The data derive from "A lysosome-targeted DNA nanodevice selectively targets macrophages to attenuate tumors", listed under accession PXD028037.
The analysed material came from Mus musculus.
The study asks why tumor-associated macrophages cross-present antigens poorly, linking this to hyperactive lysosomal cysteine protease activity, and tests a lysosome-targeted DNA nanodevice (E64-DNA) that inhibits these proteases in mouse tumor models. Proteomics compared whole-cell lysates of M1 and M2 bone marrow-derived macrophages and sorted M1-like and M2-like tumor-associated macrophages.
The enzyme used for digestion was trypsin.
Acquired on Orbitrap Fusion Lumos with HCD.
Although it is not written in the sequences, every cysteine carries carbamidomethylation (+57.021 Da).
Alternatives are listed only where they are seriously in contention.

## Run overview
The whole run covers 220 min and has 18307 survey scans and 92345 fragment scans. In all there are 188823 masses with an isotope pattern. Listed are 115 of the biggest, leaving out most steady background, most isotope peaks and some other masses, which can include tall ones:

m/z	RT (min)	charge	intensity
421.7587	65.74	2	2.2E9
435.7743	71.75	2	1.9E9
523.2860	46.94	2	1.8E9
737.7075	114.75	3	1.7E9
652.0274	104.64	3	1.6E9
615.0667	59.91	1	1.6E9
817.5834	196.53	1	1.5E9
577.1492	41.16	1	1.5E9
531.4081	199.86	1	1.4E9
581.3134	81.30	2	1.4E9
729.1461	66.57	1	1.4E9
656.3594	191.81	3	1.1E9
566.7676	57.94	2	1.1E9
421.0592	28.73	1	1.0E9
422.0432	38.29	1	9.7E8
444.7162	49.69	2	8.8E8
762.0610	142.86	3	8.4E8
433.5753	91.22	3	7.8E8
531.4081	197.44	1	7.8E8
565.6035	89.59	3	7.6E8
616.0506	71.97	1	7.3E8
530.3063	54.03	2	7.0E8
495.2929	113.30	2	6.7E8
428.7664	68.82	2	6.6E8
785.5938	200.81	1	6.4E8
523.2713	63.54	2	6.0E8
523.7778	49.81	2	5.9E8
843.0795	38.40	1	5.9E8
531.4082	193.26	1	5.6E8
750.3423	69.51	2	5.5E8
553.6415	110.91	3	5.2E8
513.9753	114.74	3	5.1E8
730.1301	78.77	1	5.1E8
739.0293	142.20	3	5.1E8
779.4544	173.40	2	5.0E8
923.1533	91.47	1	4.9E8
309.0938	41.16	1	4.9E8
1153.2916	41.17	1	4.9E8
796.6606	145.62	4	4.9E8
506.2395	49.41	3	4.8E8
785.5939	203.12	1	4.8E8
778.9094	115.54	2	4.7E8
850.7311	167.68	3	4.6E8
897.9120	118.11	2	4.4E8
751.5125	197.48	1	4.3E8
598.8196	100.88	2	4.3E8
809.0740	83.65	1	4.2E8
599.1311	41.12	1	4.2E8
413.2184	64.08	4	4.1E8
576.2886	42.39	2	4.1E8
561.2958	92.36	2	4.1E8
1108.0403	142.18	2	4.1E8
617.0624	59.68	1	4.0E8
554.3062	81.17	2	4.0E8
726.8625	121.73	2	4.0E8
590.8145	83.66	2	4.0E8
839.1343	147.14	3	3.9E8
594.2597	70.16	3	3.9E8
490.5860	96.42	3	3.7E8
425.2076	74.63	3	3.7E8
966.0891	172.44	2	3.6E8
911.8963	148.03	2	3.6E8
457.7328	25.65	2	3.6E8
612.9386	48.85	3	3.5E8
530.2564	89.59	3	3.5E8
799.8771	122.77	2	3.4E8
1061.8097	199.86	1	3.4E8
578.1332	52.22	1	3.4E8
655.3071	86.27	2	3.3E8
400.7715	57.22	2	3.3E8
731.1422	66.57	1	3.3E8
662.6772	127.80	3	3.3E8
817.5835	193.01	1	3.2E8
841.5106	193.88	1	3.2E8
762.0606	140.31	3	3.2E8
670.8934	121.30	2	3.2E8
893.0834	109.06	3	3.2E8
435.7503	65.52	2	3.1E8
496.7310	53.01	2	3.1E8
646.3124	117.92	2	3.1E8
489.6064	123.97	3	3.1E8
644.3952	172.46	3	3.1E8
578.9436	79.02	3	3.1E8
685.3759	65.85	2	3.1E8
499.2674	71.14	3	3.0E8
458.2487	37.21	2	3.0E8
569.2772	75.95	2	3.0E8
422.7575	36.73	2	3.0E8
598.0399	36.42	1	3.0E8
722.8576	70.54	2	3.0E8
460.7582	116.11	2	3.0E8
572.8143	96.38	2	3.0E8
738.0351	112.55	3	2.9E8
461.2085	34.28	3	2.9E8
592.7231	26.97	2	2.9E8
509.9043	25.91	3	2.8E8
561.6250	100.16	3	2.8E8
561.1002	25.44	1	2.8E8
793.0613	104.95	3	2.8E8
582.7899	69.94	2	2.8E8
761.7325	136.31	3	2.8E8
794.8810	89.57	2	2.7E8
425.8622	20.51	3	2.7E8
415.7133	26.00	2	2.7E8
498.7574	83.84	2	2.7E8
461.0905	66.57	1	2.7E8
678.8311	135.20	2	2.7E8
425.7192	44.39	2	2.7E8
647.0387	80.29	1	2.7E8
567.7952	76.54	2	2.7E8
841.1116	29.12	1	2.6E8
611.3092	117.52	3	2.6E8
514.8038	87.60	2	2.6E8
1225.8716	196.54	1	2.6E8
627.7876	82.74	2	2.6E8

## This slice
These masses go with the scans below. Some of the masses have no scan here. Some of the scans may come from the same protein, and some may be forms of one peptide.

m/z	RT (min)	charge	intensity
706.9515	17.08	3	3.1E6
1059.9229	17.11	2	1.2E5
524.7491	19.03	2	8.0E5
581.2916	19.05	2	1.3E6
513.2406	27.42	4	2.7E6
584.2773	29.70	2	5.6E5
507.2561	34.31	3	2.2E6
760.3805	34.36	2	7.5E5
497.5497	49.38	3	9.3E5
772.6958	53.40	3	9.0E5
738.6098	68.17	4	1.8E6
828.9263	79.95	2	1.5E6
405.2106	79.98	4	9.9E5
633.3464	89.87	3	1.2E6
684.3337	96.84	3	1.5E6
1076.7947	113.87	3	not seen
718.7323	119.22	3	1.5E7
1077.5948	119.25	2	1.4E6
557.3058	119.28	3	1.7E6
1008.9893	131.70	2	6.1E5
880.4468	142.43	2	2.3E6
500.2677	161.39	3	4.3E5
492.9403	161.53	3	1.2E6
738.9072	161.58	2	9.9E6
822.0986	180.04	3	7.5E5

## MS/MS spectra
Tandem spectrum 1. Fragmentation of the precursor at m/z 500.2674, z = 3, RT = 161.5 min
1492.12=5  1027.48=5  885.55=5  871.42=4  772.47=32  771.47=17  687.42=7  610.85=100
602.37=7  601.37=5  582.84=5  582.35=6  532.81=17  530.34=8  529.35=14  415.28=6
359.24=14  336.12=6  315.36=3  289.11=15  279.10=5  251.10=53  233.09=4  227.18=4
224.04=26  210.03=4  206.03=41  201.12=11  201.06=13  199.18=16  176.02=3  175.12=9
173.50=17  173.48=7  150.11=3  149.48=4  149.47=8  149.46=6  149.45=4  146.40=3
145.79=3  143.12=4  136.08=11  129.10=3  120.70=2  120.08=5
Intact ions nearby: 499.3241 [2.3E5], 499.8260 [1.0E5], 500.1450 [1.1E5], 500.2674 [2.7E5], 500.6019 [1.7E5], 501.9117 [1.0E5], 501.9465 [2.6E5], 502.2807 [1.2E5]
What each peak is: 175.12 = y1+, 359.24 = y3+, 529.35 = y5+, 687.42 = y7+, 532.81 = y10++, 582.35 = y11++, 610.85 = y12++, 279.10 = b2+, 336.12 = b3+, 1027.48 = b10+, 251.10 = a2+, 199.18 = int LL-CO, 227.18 = int LL, 136.08 = immonium Y
Match: DYGVLLESAGIALR and a sodium ion in place of a proton (+21.982 Da), position not fixed by the fragments (confidence 90%)

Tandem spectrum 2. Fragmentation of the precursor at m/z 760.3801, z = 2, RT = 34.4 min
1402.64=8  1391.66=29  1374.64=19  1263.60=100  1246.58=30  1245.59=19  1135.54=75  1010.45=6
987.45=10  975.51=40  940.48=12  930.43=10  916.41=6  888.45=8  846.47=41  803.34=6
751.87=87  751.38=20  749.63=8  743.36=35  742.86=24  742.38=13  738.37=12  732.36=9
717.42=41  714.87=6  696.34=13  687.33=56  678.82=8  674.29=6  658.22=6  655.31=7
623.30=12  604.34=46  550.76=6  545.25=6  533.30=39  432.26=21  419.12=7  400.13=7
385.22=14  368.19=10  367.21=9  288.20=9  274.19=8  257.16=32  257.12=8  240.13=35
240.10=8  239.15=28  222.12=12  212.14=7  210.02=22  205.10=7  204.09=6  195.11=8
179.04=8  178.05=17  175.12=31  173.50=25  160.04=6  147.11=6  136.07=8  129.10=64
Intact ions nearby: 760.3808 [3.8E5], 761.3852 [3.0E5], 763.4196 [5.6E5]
What each peak is: 175.12 = y1+, 274.19 = y2+, 432.26 = y4+, 533.30 = y5+, 604.34 = y6+, 717.42 = y7+, 846.47 = y8+, 975.51 = y9+, 1135.54 = y10+, 1263.60 = y11+, 1391.66 = y12+, 696.34 = y12++, 257.16 = b2+, 385.22 = b3+, 545.25 = b4+, 674.29 = b5+, 803.34 = b6+, 916.41 = b7+, 987.45 = b8+, 1246.58 = b11+, 1245.59 = y11-H2O+, 623.30 = y11-H2O++, 1374.64 = y12-NH3+, 687.33 = y12-H2O++, 239.15 = b2-H2O+, 240.13 = b2-NH3+, 367.21 = b3-H2O+, 368.19 = b3-NH3+, 751.38 = p-H2O++, 751.87 = p-NH3++, 257.12 = int QQ, 419.12 = int CEE
Match: KQQCEELATGTVR (confidence 99%)

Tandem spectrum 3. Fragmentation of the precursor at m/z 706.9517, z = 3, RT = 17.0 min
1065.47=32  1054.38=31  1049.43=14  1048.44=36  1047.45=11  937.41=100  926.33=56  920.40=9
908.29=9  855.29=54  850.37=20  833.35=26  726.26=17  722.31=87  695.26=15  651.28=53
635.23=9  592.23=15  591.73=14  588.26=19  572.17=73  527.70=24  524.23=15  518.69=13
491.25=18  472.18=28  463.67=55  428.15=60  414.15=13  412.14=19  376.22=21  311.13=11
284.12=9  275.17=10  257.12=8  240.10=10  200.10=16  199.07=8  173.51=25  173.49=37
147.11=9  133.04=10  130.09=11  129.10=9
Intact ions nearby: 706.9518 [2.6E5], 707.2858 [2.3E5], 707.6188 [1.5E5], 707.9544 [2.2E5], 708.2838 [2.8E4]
What each peak is: 147.11 = y1+, 275.17 = y2+, 376.22 = y3+, 491.25 = y4+, 651.28 = y5+, 722.31 = y6+, 850.37 = y7+, 937.41 = y8+, 1065.47 = y9+, 412.14 = b4+, 572.17 = b5+, 855.29 = b8+, 428.15 = b8++, 926.33 = b9+, 463.67 = b9++, 1054.38 = b10+, 527.70 = b10++, 591.73 = b11++, 635.23 = b12++, 129.10 = y1-H2O+, 130.09 = y1-NH3+, 833.35 = y7-NH3+, 1047.45 = y9-H2O+, 1048.44 = y9-NH3+, 524.23 = y9-H2O++, 588.26 = y10-H2O++, 518.69 = b10-H2O++, 133.04 = a1+, 200.10 = int AQ, 257.12 = int QQ, 592.23 = b11++ iso1
Match: CGGHCPGEAQQSQACDTQK (confidence 99%)

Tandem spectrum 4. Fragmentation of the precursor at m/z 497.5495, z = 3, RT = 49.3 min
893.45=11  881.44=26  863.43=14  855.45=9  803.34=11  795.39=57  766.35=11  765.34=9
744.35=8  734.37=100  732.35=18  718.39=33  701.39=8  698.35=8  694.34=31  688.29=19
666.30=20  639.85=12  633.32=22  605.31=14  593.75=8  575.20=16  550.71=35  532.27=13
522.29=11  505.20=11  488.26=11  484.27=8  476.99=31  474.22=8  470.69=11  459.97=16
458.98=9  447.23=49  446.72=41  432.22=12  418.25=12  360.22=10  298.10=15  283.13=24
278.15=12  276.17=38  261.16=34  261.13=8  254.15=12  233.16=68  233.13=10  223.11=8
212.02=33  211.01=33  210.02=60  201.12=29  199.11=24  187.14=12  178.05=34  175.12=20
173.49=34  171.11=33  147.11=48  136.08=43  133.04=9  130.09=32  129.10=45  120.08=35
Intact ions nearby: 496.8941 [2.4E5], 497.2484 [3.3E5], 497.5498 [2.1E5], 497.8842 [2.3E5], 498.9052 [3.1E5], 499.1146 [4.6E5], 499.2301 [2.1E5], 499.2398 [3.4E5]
What each peak is: 147.11 = y1+, 278.15 = y2+, 666.30 = y5+, 803.34 = y6+, 298.10 = b2+, 575.20 = b4+, 688.29 = b5+, 470.69 = b7++, 550.71 = b8++, 129.10 = y1-H2O+, 130.09 = y1-NH3+, 261.13 = y2-NH3+, 133.04 = immonium C(cam), 136.08 = immonium Y
Match: HCYNIHN(+0.98)CIMK (confidence 99%)

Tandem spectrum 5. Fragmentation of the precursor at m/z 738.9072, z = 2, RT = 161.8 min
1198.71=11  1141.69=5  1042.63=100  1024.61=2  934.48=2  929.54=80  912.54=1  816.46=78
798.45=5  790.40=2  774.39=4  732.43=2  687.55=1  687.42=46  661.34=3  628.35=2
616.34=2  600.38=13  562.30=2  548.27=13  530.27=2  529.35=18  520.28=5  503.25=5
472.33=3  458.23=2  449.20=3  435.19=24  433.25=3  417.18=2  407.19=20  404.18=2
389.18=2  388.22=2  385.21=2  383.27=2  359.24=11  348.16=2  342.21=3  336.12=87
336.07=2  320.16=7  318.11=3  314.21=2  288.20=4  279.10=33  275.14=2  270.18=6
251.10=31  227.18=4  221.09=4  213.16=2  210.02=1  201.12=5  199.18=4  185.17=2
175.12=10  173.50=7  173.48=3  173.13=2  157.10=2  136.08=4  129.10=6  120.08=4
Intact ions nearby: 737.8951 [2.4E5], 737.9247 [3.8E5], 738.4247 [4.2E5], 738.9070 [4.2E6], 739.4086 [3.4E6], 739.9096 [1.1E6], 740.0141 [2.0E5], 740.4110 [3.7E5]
Relative to scan 1, this peptide measures about 21.98 Da lighter. Shared peaks include that scan's b2+, b3+, y1+, y3+, y5+ and y7+.
What each peak is: 175.12 = y1+, 288.20 = y2+, 359.24 = y3+, 472.33 = y4+, 529.35 = y5+, 600.38 = y6+, 687.42 = y7+, 816.46 = y8+, 929.54 = y9+, 1042.63 = y10+, 1141.69 = y11+, 1198.71 = y12+, 279.10 = b2+, 336.12 = b3+, 435.19 = b4+, 548.27 = b5+, 790.40 = b7+, 798.45 = y8-H2O+, 1024.61 = y10-H2O+, 318.11 = b3-H2O+, 417.18 = b4-H2O+, 530.27 = b5-H2O+, 251.10 = a2+, 407.19 = a4+, 520.28 = a5+, 129.10 = int GV-CO, 157.10 = int GV, 185.17 = int VL-CO, 199.18 = int LL-CO, 213.16 = int VL, 221.09 = int YG, 227.18 = int LL, 270.18 = int GVL, 320.16 = int YGV, 383.27 = int GVLL, 433.25 = int YGVL, 136.08 = immonium Y
Match: DYGVLLESAGIALR (confidence 99%)

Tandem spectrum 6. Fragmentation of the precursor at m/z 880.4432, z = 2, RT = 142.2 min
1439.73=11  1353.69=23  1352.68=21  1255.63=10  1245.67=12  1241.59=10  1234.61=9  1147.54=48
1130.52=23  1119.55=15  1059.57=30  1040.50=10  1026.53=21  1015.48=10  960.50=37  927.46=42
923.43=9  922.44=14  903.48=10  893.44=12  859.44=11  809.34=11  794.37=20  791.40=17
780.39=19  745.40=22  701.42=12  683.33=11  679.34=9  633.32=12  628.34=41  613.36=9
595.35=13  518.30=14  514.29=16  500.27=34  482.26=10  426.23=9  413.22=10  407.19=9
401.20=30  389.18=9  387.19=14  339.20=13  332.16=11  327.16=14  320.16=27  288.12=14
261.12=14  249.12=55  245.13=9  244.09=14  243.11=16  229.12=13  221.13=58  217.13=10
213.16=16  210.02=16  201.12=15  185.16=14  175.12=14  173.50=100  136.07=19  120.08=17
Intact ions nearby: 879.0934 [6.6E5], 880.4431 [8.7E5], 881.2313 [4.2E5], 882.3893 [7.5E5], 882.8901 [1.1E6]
What each peak is: 261.12 = y2+, 809.34 = y8+, 922.44 = y9+, 1147.54 = y12+, 213.16 = b2+, 500.27 = b5+, 613.36 = b6+, 1352.68 = b15+, 243.11 = y2-H2O+, 244.09 = y2-NH3+, 1130.52 = y12-NH3+, 482.26 = b5-H2O+, 595.35 = b6-H2O+, 185.16 = a2+, 288.12 = int TDA, 339.20 = int ALPG, 387.19 = int VTDA, 401.20 = int TDAL, 120.08 = immonium F, 1353.69 = b15+ iso1
Match: IVTDALPGALTGGEGFQN (confidence 90%)

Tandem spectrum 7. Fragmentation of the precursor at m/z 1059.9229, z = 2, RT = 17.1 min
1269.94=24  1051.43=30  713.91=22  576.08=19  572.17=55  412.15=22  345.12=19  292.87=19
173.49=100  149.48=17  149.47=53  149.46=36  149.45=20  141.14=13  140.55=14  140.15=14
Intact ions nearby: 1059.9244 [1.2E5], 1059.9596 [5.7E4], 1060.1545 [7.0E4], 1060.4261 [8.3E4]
What each peak is: 412.15 = b4+, 572.17 = b5+, 1051.43 = p-NH3++
Match: CGGHCPGEAQQSQACDTQK (confidence 60%)

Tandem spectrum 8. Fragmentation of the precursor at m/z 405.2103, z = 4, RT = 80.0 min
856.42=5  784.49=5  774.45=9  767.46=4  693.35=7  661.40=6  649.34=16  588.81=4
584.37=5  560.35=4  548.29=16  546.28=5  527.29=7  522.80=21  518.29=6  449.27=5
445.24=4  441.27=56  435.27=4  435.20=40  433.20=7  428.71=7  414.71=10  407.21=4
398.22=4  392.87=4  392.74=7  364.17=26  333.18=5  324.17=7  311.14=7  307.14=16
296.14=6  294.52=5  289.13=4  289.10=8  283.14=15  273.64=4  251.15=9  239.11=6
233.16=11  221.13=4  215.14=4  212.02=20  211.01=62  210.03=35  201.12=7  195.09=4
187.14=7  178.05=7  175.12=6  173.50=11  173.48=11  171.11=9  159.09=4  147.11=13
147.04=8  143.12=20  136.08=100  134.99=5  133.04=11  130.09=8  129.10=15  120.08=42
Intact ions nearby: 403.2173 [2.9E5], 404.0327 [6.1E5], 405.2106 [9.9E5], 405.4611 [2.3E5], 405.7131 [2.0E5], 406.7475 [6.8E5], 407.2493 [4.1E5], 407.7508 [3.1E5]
What each peak is: 147.11 = y1+, 307.14 = y2+, 364.17 = y3+, 435.20 = y4+, 548.29 = y5+, 649.34 = y6+, 311.14 = b2+, 856.42 = b7+, 428.71 = b7++, 129.10 = y1-H2O+, 130.09 = y1-NH3+, 289.13 = y2-H2O+, 588.81 = y11-H2O++, 283.14 = a2+, 289.10 = int AGC, 296.14 = int HTG, 398.22 = int FLH, 433.20 = int HTGH, 120.08 = immonium F, 133.04 = immonium C(cam), 136.08 = immonium Y
Match: YFLHTGHLTIAGCK (confidence 99%)

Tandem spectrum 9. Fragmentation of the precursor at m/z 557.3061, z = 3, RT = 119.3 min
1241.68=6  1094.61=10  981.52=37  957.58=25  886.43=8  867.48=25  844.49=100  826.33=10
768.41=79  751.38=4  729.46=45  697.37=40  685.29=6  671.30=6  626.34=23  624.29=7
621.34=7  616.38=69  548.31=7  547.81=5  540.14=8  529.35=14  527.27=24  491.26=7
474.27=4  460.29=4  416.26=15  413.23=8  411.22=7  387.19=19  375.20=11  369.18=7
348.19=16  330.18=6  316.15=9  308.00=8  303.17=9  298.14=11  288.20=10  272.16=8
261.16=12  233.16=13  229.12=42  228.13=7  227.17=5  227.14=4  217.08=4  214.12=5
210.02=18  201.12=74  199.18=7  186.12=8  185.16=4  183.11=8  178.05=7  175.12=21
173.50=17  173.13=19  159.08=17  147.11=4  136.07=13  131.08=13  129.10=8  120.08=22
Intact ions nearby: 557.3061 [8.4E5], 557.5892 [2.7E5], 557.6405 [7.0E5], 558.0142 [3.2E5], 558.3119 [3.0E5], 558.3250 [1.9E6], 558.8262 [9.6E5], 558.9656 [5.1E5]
What each peak is: 175.12 = y1+, 413.23 = y3+, 527.27 = y4+, 626.34 = y5+, 697.37 = y6+, 768.41 = y7+, 867.48 = y8+, 981.52 = y9+, 491.26 = y9++, 1094.61 = y10+, 547.81 = y10++, 1241.68 = y11+, 621.34 = y11++, 229.12 = b2+, 316.15 = b3+, 751.38 = y7-NH3+, 298.14 = b3-H2O+, 411.22 = b4-H2O+, 201.12 = a2+, 186.12 = int NV-CO, 214.12 = int NV, 217.08 = int ES, 228.13 = int LN, 233.16 = int IF-CO, 261.16 = int IF, 348.19 = int SIF, 375.20 = int FLN, 474.27 = int FLNV, 120.08 = immonium F, 548.31 = y10++ iso1
Match: VESIFLNVAAVNTHR (confidence 99%)

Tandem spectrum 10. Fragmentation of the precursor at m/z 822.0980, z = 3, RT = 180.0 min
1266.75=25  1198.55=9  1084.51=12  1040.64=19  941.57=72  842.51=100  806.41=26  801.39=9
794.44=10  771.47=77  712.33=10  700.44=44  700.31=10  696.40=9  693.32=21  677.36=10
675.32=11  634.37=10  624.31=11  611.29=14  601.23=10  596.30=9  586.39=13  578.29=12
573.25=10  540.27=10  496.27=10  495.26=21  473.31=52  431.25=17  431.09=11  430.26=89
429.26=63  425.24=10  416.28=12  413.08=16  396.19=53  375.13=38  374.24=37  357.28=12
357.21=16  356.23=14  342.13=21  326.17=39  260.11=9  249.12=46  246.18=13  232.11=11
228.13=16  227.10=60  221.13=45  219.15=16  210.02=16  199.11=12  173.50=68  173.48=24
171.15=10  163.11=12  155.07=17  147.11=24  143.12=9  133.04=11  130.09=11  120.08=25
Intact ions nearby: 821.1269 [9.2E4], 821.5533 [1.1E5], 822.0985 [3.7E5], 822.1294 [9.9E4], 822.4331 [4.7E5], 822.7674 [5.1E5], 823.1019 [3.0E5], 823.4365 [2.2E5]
What each peak is: 147.11 = y1+, 246.18 = y2+, 374.24 = y3+, 473.31 = y4+, 586.39 = y5+, 700.44 = y6+, 771.47 = y7+, 842.51 = y8+, 941.57 = y9+, 1040.64 = y10+, 1266.75 = y12+, 249.12 = b2+, 396.19 = b3+, 495.26 = b4+, 624.31 = b5+, 1198.55 = b10+, 130.09 = y1-NH3+, 356.23 = y3-H2O+, 357.21 = y3-NH3+, 693.32 = b6-H2O+, 806.41 = b7-H2O+, 221.13 = a2+, 199.11 = int PE-CO, 227.10 = int PE, 228.13 = int NI, 232.11 = int CV-CO, 260.11 = int CV, 326.17 = int PEV, 342.13 = int DPE, 375.13 = int CVD, 425.24 = int PEVV, 496.27 = int PEVVA, 120.08 = immonium F, 133.04 = immonium C(cam)
Match: TFFVESICVDPEVVAANIVQVK (confidence 99%)

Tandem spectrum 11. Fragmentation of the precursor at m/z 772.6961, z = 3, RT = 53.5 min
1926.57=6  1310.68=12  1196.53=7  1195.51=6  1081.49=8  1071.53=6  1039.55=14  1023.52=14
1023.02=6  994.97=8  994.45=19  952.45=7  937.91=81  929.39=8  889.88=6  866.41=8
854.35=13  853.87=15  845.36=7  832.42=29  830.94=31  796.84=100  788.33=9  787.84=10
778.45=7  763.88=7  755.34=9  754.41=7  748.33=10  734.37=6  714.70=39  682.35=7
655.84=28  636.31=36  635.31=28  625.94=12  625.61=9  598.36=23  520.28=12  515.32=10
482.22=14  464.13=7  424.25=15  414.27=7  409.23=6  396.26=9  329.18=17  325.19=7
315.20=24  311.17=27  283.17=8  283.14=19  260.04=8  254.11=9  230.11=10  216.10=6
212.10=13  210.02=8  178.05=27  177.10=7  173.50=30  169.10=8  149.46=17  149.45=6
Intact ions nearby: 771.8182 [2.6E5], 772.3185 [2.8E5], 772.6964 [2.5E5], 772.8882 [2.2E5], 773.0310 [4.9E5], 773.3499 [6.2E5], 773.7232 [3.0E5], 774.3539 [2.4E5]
What each peak is: 748.33 = y15++, 796.84 = y16++, 853.87 = y17++, 937.91 = y19++, 994.45 = y20++, 230.11 = b3+, 329.18 = b4+, 787.84 = y16-H2O++, 788.33 = y16-NH3++, 845.36 = y17-NH3++, 929.39 = y19-NH3++, 212.10 = b3-H2O+, 311.17 = b4-H2O+, 424.25 = b5-H2O+, 216.10 = int GSA, 283.14 = int PAN
Match: GATVLPANPPGSAGSGKDQCCSGK (confidence 90%)

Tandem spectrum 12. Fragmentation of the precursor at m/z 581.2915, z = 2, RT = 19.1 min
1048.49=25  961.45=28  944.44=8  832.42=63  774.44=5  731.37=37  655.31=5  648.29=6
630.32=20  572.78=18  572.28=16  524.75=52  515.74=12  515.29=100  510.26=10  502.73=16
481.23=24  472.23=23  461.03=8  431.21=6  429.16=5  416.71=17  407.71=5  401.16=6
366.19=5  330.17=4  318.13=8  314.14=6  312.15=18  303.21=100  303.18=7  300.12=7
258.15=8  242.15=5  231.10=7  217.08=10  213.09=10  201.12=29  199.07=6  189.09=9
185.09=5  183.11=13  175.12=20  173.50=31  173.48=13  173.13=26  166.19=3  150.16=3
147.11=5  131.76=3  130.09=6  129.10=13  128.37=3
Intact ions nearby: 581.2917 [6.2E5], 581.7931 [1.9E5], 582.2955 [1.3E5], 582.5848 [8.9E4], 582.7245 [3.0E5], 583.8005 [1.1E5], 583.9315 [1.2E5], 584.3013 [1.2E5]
What each peak is: 175.12 = y1+, 303.21 = y2+, 515.29 = y4+, 630.32 = y5+, 731.37 = y6+, 366.19 = y6++, 832.42 = y7+, 416.71 = y7++, 961.45 = y8+, 481.23 = y8++, 1048.49 = y9+, 524.75 = y9++, 201.12 = b2+, 330.17 = b3+, 431.21 = b4+, 407.71 = y7-H2O++, 944.44 = y8-NH3+, 472.23 = y8-H2O++, 515.74 = y9-H2O++, 183.11 = b2-H2O+, 312.15 = b3-H2O+, 173.13 = a2+, 572.28 = p-H2O++, 185.09 = int DP-CO, 189.09 = int SE-CO, 199.07 = int SE-H2O, 213.09 = int DP, 217.08 = int SE, 231.10 = int ET, 300.12 = int SET-H2O, 314.14 = int TDP, 318.13 = int SET, 429.16 = int TDPD, 572.78 = p-H2O++ iso1
Match: LSETTDPDKR (confidence 99%)

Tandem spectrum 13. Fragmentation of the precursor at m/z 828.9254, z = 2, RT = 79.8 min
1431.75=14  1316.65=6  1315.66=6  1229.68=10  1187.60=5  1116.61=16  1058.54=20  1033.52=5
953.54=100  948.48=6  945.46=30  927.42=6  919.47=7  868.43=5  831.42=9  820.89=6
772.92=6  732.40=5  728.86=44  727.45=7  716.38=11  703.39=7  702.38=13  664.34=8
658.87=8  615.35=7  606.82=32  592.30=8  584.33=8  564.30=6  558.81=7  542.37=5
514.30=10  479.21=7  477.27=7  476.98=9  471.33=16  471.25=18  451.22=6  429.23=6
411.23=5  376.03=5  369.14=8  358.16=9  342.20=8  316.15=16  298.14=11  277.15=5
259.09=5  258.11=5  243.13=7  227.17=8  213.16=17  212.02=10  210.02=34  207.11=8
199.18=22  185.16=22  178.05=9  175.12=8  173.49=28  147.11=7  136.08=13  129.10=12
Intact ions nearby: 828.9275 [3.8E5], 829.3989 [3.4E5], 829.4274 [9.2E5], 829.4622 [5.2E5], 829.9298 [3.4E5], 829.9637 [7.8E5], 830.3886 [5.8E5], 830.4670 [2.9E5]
What each peak is: 147.11 = y1+, 702.38 = y6+, 831.42 = y7+, 945.46 = y8+, 1058.54 = y9+, 1315.66 = y11+, 213.16 = b2+, 342.20 = b3+, 471.25 = b4+, 129.10 = y1-H2O+, 185.16 = a2+
Match: VLEEQINEGEQQLK (confidence 99%)

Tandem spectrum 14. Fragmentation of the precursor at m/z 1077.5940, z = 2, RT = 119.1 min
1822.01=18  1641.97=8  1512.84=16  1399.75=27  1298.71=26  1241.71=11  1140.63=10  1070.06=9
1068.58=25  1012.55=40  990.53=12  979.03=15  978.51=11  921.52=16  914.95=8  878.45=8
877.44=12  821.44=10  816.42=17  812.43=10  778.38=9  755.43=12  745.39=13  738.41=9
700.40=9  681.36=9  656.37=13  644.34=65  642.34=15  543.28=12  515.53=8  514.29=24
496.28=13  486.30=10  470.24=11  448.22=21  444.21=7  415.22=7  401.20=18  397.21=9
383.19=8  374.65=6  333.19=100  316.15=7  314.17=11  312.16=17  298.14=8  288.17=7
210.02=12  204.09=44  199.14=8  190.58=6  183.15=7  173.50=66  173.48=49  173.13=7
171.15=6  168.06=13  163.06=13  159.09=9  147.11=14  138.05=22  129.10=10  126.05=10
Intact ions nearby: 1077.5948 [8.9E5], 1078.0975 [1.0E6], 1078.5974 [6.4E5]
What each peak is: 147.11 = y1+, 333.19 = y2+, 448.22 = y3+, 644.34 = y5+, 745.39 = y6+, 816.42 = y7+, 1012.55 = y9+, 1140.63 = y10+, 1241.71 = y11+, 1298.71 = y12+, 1399.75 = y13+, 1512.84 = y14+, 978.51 = y18++, 199.14 = b2+, 314.17 = b3+, 401.20 = b4+, 514.29 = b5+, 642.34 = b6+, 755.43 = b7+, 1822.01 = b18+, 129.10 = y1-H2O+, 812.43 = y15-NH3++, 383.19 = b4-H2O+, 496.28 = b5-H2O+, 738.41 = b7-NH3+, 171.15 = a2+, 1068.58 = p-H2O++, 298.14 = int DSL-H2O, 312.16 = int PVD, 316.15 = int DSL, 444.21 = int DSLQ, 159.09 = immonium W
Match: VVDSLQLTGTKPVATPVDWK (confidence 99%)

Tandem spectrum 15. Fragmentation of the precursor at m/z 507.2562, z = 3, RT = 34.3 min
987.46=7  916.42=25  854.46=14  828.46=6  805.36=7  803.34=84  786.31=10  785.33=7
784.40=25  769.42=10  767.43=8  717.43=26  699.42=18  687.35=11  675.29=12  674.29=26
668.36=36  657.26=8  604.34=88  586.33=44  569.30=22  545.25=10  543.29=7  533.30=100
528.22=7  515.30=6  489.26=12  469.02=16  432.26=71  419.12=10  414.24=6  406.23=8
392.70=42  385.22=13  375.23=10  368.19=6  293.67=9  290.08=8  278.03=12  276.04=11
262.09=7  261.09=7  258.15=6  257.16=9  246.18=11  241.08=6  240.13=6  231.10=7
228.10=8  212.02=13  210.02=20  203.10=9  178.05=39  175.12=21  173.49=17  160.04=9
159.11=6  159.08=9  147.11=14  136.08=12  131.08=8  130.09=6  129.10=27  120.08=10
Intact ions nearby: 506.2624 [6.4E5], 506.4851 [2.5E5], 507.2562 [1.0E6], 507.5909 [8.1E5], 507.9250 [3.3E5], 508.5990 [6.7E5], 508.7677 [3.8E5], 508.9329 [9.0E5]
Same neutral mass as scan 2, in a different charge state and at about the same time. Shared peaks include that scan's b6+, b7+, b8+, y1+, y4+, y5+, y6+ and y7+.
What each peak is: 175.12 = y1+, 375.23 = y3+, 432.26 = y4+, 533.30 = y5+, 604.34 = y6+, 717.43 = y7+, 257.16 = b2+, 385.22 = b3+, 545.25 = b4+, 674.29 = b5+, 803.34 = b6+, 916.42 = b7+, 987.46 = b8+, 414.24 = y4-H2O+, 515.30 = y5-H2O+, 258.15 = y5-H2O++, 586.33 = y6-H2O+, 293.67 = y6-H2O++, 699.42 = y7-H2O+, 828.46 = y8-H2O+, 240.13 = b2-NH3+, 120.08 = b2-H2O++, 368.19 = b3-NH3+, 528.22 = b4-NH3+, 657.26 = b5-NH3+, 785.33 = b6-H2O+, 786.31 = b6-NH3+, 131.08 = int TG-CO, 159.08 = int TG, 290.08 = int CE, 419.12 = int CEE
Match: KQQCEELATGTVR (confidence 99%)

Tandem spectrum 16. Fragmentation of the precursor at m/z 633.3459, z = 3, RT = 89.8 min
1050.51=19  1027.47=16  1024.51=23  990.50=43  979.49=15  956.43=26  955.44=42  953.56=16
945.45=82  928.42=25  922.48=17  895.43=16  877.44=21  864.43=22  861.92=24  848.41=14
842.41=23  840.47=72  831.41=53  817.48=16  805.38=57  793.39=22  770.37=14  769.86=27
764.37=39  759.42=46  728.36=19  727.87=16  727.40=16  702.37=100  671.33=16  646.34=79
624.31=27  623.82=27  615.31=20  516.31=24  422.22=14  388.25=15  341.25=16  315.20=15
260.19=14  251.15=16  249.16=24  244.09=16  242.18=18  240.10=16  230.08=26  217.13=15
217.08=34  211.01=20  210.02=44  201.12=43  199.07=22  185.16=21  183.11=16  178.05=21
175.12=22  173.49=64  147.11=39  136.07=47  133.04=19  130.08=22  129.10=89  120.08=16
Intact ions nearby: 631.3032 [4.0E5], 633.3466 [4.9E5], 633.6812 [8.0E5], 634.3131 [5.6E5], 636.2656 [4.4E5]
Relative to scan 13, the neutral mass is about 241.18 Da heavier. Recurring here: scan 13's y1+, y6+, y7+ and y8+.
What each peak is: 147.11 = y1+, 260.19 = y2+, 388.25 = y3+, 516.31 = y4+, 702.37 = y6+, 831.41 = y7+, 945.45 = y8+, 242.18 = b2+, 341.25 = b3+, 840.47 = b7+, 953.56 = b8+, 129.10 = y1-H2O+, 130.08 = y1-NH3+, 928.42 = y8-NH3+, 770.37 = y13-H2O++
Match: IKVLEEQINEGEQQLK (confidence 99%)

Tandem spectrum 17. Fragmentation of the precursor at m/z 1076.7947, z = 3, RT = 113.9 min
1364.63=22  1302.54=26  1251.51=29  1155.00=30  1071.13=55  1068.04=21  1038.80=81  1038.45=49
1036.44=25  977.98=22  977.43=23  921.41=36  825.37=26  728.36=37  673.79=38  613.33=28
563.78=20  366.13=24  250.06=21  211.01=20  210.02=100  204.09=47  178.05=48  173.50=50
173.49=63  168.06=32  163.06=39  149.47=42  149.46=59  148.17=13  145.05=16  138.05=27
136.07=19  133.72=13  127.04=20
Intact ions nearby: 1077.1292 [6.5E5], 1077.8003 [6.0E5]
What each peak is: 921.41 = y8+, 1036.44 = y9+, 1302.54 = y11+, 977.43 = y17++, 613.33 = b5+, 728.36 = b6+, 673.79 = b11++, 1071.13 = p-NH3+++, 136.07 = immonium Y
Match: DIRVEDCCLNAAYAFQEHDGGLCQACR (confidence 90%)

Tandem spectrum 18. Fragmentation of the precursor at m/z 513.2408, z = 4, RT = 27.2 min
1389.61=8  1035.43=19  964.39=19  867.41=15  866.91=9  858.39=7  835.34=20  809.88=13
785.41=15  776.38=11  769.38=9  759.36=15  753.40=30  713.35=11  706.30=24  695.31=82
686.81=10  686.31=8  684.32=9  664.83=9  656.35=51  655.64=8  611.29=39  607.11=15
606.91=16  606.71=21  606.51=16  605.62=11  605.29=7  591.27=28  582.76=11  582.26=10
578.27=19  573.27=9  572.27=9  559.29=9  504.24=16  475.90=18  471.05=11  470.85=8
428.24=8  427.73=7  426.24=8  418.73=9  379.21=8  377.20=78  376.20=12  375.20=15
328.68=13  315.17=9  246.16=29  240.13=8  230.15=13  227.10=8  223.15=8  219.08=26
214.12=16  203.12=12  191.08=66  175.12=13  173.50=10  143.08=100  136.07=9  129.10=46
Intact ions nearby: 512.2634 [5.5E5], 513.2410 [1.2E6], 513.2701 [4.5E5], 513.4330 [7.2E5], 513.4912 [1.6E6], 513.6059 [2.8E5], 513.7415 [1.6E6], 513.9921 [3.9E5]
What each peak is: 175.12 = y1+, 246.16 = y2+, 375.20 = y3+, 504.24 = y4+, 591.27 = y5+, 706.30 = y6+, 835.34 = y7+, 964.39 = y8+, 1035.43 = y9+, 582.26 = y10++, 1389.61 = y12+, 695.31 = y12++, 759.36 = y13++, 809.88 = y14++, 866.91 = y15++, 578.27 = y15+++, 611.29 = y16+++, 219.08 = b2+, 573.27 = y5-H2O+, 686.31 = y12-H2O++, 858.39 = y15-NH3++, 191.08 = a2+, 214.12 = int VN, 227.10 = int PE, 230.15 = int TK, 315.17 = int VNT, 426.24 = int PEKA, 684.32 = int PEKAEE, 582.76 = y10++ iso1, 686.81 = y12-H2O++ iso1, 867.41 = y15++ iso1
Match: SMVNTKPEKAEEDSEEAR (confidence 99%)
Further peaks fit a co-eluting peptide: VEEKEGIPPQQQR/3 at m/z 513.27, with 559.29 = y4+, 656.35 = y5+, 753.40 = y6+, 785.41 = b7+

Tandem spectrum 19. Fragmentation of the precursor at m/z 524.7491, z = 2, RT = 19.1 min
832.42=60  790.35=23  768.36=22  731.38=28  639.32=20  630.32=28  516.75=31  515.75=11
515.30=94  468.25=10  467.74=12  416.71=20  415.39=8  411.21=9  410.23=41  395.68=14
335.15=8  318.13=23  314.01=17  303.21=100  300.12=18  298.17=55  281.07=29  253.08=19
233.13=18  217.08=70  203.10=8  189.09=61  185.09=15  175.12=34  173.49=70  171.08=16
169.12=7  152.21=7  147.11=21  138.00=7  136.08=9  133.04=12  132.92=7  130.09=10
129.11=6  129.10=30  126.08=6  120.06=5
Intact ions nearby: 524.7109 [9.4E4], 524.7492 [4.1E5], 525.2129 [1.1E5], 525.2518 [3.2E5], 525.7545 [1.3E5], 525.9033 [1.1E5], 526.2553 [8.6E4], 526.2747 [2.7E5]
Against scan 12, this peptide measures about 113.08 Da lighter. The two peak together, so the shorter may have broken off the longer in the ion source. Shared peaks include scan 12's y1+, y2+, y4+, y5+, y6+, y7+ and y7++. Moved by the same mass: scan 12's b3+ to 217.08 (b2+ here), b4+ to 318.13 (b3+ here).
What each peak is: 175.12 = y1+, 303.21 = y2+, 515.30 = y4+, 630.32 = y5+, 731.38 = y6+, 832.42 = y7+, 416.71 = y7++, 217.08 = b2+, 318.13 = b3+, 300.12 = b3-H2O+, 189.09 = a2+, 515.75 = p-H2O++, 185.09 = int TT-H2O, 203.10 = int TT
Match: SETTDPDKR (confidence 99%)

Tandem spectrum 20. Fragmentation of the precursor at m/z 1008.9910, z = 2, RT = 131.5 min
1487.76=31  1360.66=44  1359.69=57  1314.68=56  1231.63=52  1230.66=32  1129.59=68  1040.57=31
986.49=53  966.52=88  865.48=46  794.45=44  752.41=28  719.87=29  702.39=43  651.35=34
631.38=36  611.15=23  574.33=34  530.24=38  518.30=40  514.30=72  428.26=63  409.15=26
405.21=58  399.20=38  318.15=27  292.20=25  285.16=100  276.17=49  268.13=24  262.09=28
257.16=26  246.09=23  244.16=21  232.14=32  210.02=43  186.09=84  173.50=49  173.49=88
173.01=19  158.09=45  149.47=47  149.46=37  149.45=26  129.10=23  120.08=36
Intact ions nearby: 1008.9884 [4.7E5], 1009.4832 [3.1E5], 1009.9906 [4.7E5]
What each peak is: 276.17 = y2+, 405.21 = y3+, 518.30 = y4+, 631.38 = y5+, 794.45 = y6+, 865.48 = y7+, 966.52 = y8+, 1129.59 = y9+, 1359.69 = y11+, 1487.76 = y12+, 186.09 = b2+, 285.16 = b3+, 399.20 = b4+, 530.24 = b5+, 268.13 = b3-NH3+, 158.09 = a2+, 257.16 = a3+, 246.09 = int NM
Match: NAVNMQETYTAYLIETR (confidence 99%)

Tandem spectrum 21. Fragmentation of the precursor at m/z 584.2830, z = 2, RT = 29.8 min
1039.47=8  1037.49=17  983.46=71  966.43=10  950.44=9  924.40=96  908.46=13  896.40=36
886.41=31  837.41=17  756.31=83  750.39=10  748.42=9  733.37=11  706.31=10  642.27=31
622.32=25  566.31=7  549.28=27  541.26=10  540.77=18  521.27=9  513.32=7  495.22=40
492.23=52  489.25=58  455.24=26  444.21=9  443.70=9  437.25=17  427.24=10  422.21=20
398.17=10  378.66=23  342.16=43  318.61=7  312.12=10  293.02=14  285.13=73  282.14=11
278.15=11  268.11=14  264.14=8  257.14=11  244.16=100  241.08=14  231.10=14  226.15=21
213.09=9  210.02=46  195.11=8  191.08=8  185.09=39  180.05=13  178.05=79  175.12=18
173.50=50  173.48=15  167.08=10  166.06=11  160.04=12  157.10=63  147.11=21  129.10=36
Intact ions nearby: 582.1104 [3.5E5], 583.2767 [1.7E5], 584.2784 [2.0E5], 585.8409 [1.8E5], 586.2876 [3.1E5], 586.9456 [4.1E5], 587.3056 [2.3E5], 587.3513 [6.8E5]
What each peak is: 147.11 = y1+, 244.16 = y2+, 642.27 = b5+, 756.31 = b6+, 378.66 = b6++, 924.40 = b8+, 129.10 = y1-H2O+, 226.15 = y2-H2O+, 896.40 = a8+, 398.17 = int DNPA
Match: (-17.03)-QRVCDNPAPK (confidence 90%)
Further peaks fit a co-eluting peptide: EEASQTVGSMK/2 at m/z 583.77, with 278.15 = y2+, 422.21 = y4+, 521.27 = y5+, 622.32 = y6+, 750.39 = y7+, 837.41 = y8+, 1037.49 = y10+

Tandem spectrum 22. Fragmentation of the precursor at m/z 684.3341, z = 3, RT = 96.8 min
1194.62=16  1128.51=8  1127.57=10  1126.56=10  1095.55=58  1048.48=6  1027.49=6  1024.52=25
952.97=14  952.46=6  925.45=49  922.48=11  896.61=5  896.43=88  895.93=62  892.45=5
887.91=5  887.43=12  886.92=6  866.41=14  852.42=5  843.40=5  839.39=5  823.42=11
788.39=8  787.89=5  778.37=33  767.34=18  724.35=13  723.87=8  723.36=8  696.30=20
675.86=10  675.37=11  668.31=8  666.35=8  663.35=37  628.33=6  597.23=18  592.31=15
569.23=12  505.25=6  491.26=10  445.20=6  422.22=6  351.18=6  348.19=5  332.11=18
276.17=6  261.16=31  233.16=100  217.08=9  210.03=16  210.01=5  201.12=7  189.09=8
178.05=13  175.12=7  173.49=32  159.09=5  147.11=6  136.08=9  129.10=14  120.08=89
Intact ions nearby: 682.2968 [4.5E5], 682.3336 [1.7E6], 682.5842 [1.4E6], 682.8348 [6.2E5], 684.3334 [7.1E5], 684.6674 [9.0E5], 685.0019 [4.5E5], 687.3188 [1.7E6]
What each peak is: 175.12 = y1+, 276.17 = y2+, 491.26 = y4+, 592.31 = y5+, 663.35 = y6+, 778.37 = y7+, 925.45 = y8+, 1024.52 = y9+, 1095.55 = y10+, 1194.62 = y11+, 666.35 = y12++, 723.36 = y14++, 787.89 = y15++, 852.42 = y16++, 895.93 = y17++, 952.46 = y18++, 261.16 = b2+, 348.19 = b3+, 1027.49 = b10+, 1126.56 = b11+, 843.40 = y16-H2O++, 886.92 = y17-H2O++, 839.39 = b8-H2O+, 505.25 = b10-H2O++, 233.16 = a2+, 189.09 = int SE-CO, 217.08 = int SE, 120.08 = immonium F, 723.87 = y14++ iso1, 788.39 = y15++ iso1, 887.43 = y17-H2O++ iso1, 896.43 = y17++ iso1, 952.97 = y18++ iso1, 1127.57 = b11+ iso1
Match: FLSEEGGHVAVFDATNTTR (confidence 99%)

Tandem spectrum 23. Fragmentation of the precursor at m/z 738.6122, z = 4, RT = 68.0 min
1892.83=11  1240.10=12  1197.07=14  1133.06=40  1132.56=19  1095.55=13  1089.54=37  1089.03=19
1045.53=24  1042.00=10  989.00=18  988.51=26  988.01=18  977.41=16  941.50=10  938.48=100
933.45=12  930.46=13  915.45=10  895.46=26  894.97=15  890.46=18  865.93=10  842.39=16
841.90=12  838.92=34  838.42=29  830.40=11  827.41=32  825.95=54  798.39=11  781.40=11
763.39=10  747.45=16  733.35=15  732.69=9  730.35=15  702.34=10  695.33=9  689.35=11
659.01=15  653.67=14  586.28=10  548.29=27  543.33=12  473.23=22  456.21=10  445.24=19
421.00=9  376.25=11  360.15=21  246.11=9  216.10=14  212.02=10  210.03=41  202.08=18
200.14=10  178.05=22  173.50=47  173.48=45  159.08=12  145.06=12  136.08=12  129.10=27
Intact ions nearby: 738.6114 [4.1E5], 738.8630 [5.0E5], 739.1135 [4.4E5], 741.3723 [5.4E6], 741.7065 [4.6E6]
What each peak is: 376.25 = y3+, 838.42 = y13++, 894.97 = y14++, 938.48 = y15++, 988.01 = y16++, 659.01 = y16+++, 1045.53 = y17++, 1089.03 = y18++, 1132.56 = y19++, 1240.10 = y22++, 159.08 = b2+, 246.11 = b3+, 360.15 = b4+, 473.23 = b5+, 977.41 = b11+, 129.10 = y1-H2O+, 456.21 = b5-NH3+, 445.24 = a5+, 216.10 = int SGA, 136.08 = immonium Y, 838.92 = y13++ iso1, 895.46 = y14++ iso1, 988.51 = y16++ iso1, 1133.06 = y19++ iso1
Match: TGSNISGASSDVSLDEQYKHQLEETKK (confidence 90%)

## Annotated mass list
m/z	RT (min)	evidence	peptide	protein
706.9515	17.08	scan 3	CGGHCPGEAQQSQACDTQK	Cfp
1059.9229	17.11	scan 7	CGGHCPGEAQQSQACDTQK (uncertain)	Cfp, if the peptide is right
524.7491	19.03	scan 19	SETTDPDKR	Cars1
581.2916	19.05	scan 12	LSETTDPDKR	Cars1
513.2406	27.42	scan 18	SMVNTKPEKAEEDSEEAR	Cdc37
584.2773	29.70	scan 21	(-17.03)-QRVCDNPAPK	Cfp
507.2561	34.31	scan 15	KQQCEELATGTVR	Snx4
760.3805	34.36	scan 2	KQQCEELATGTVR	Snx4
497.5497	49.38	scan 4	HCYNIHN(+0.98)CIMK	Cfp
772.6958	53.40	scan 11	GATVLPANPPGSAGSGKDQCCSGK	Osbp
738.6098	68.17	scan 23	TGSNISGASSDVSLDEQYKHQLEETKK	Osbp
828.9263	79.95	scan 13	VLEEQINEGEQQLK	Snx4
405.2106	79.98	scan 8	YFLHTGHLTIAGCK	Cars1
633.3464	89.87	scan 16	IKVLEEQINEGEQQLK	Snx4
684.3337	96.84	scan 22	FLSEEGGHVAVFDATNTTR	Pfkfb4
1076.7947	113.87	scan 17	DIRVEDCCLNAAYAFQEHDGGLCQACR	Cfp
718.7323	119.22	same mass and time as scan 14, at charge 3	VVDSLQLTGTKPVATPVDWK	Prdx6
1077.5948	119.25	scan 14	VVDSLQLTGTKPVATPVDWK	Prdx6
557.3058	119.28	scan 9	VESIFLNVAAVNTHR	Pfkfb4
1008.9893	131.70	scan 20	NAVNMQETYTAYLIETR	Snx4
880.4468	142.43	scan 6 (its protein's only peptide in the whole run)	IVTDALPGALTGGEGFQN	Arhgap17 (rests on one peptide)
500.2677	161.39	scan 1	DYGVLLESAGIALR with a sodium ion in place of a proton (+21.982 Da); the site is not settled	Prdx3
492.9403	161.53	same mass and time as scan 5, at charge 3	DYGVLLESAGIALR	Prdx3
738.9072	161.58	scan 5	DYGVLLESAGIALR	Prdx3
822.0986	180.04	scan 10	TFFVESICVDPEVVAANIVQVK	Pfkfb4

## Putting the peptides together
- Scans 2, 13, 15, 16 and 20: 4 peptides of Sorting nexin-4 (Snx4, Q91YJ2). These scans cover residues 72-88, 339-351 and 375-390 of its 450 residues.
- Scans 3, 4, 17 and 21: 4 peptides of Properdin (Cfp, P11680). These scans cover residues 46-72, 156-184 and 364-374 of its 464 residues. Scan 7 may belong here too.
- Scans 8, 12 and 19: 3 peptides of Cysteine--tRNA ligase, cytoplasmic (Cars1, Q9ER72). These scans cover residues 223-232 and 476-489 of its 831 residues.
- Scans 9, 10 and 22: 3 peptides of 6-phosphofructo-2-kinase/fructose-2,6-bisphosphatase 4 (Pfkfb4, Q6DTY7). These scans cover residues 117-135, 152-173 and 432-446 of its 469 residues.
- Scans 11 and 23: 2 peptides of Oxysterol-binding protein 1 (Osbp, Q3B7Z2). These scans cover residues 322-345 and 375-401 of its 805 residues.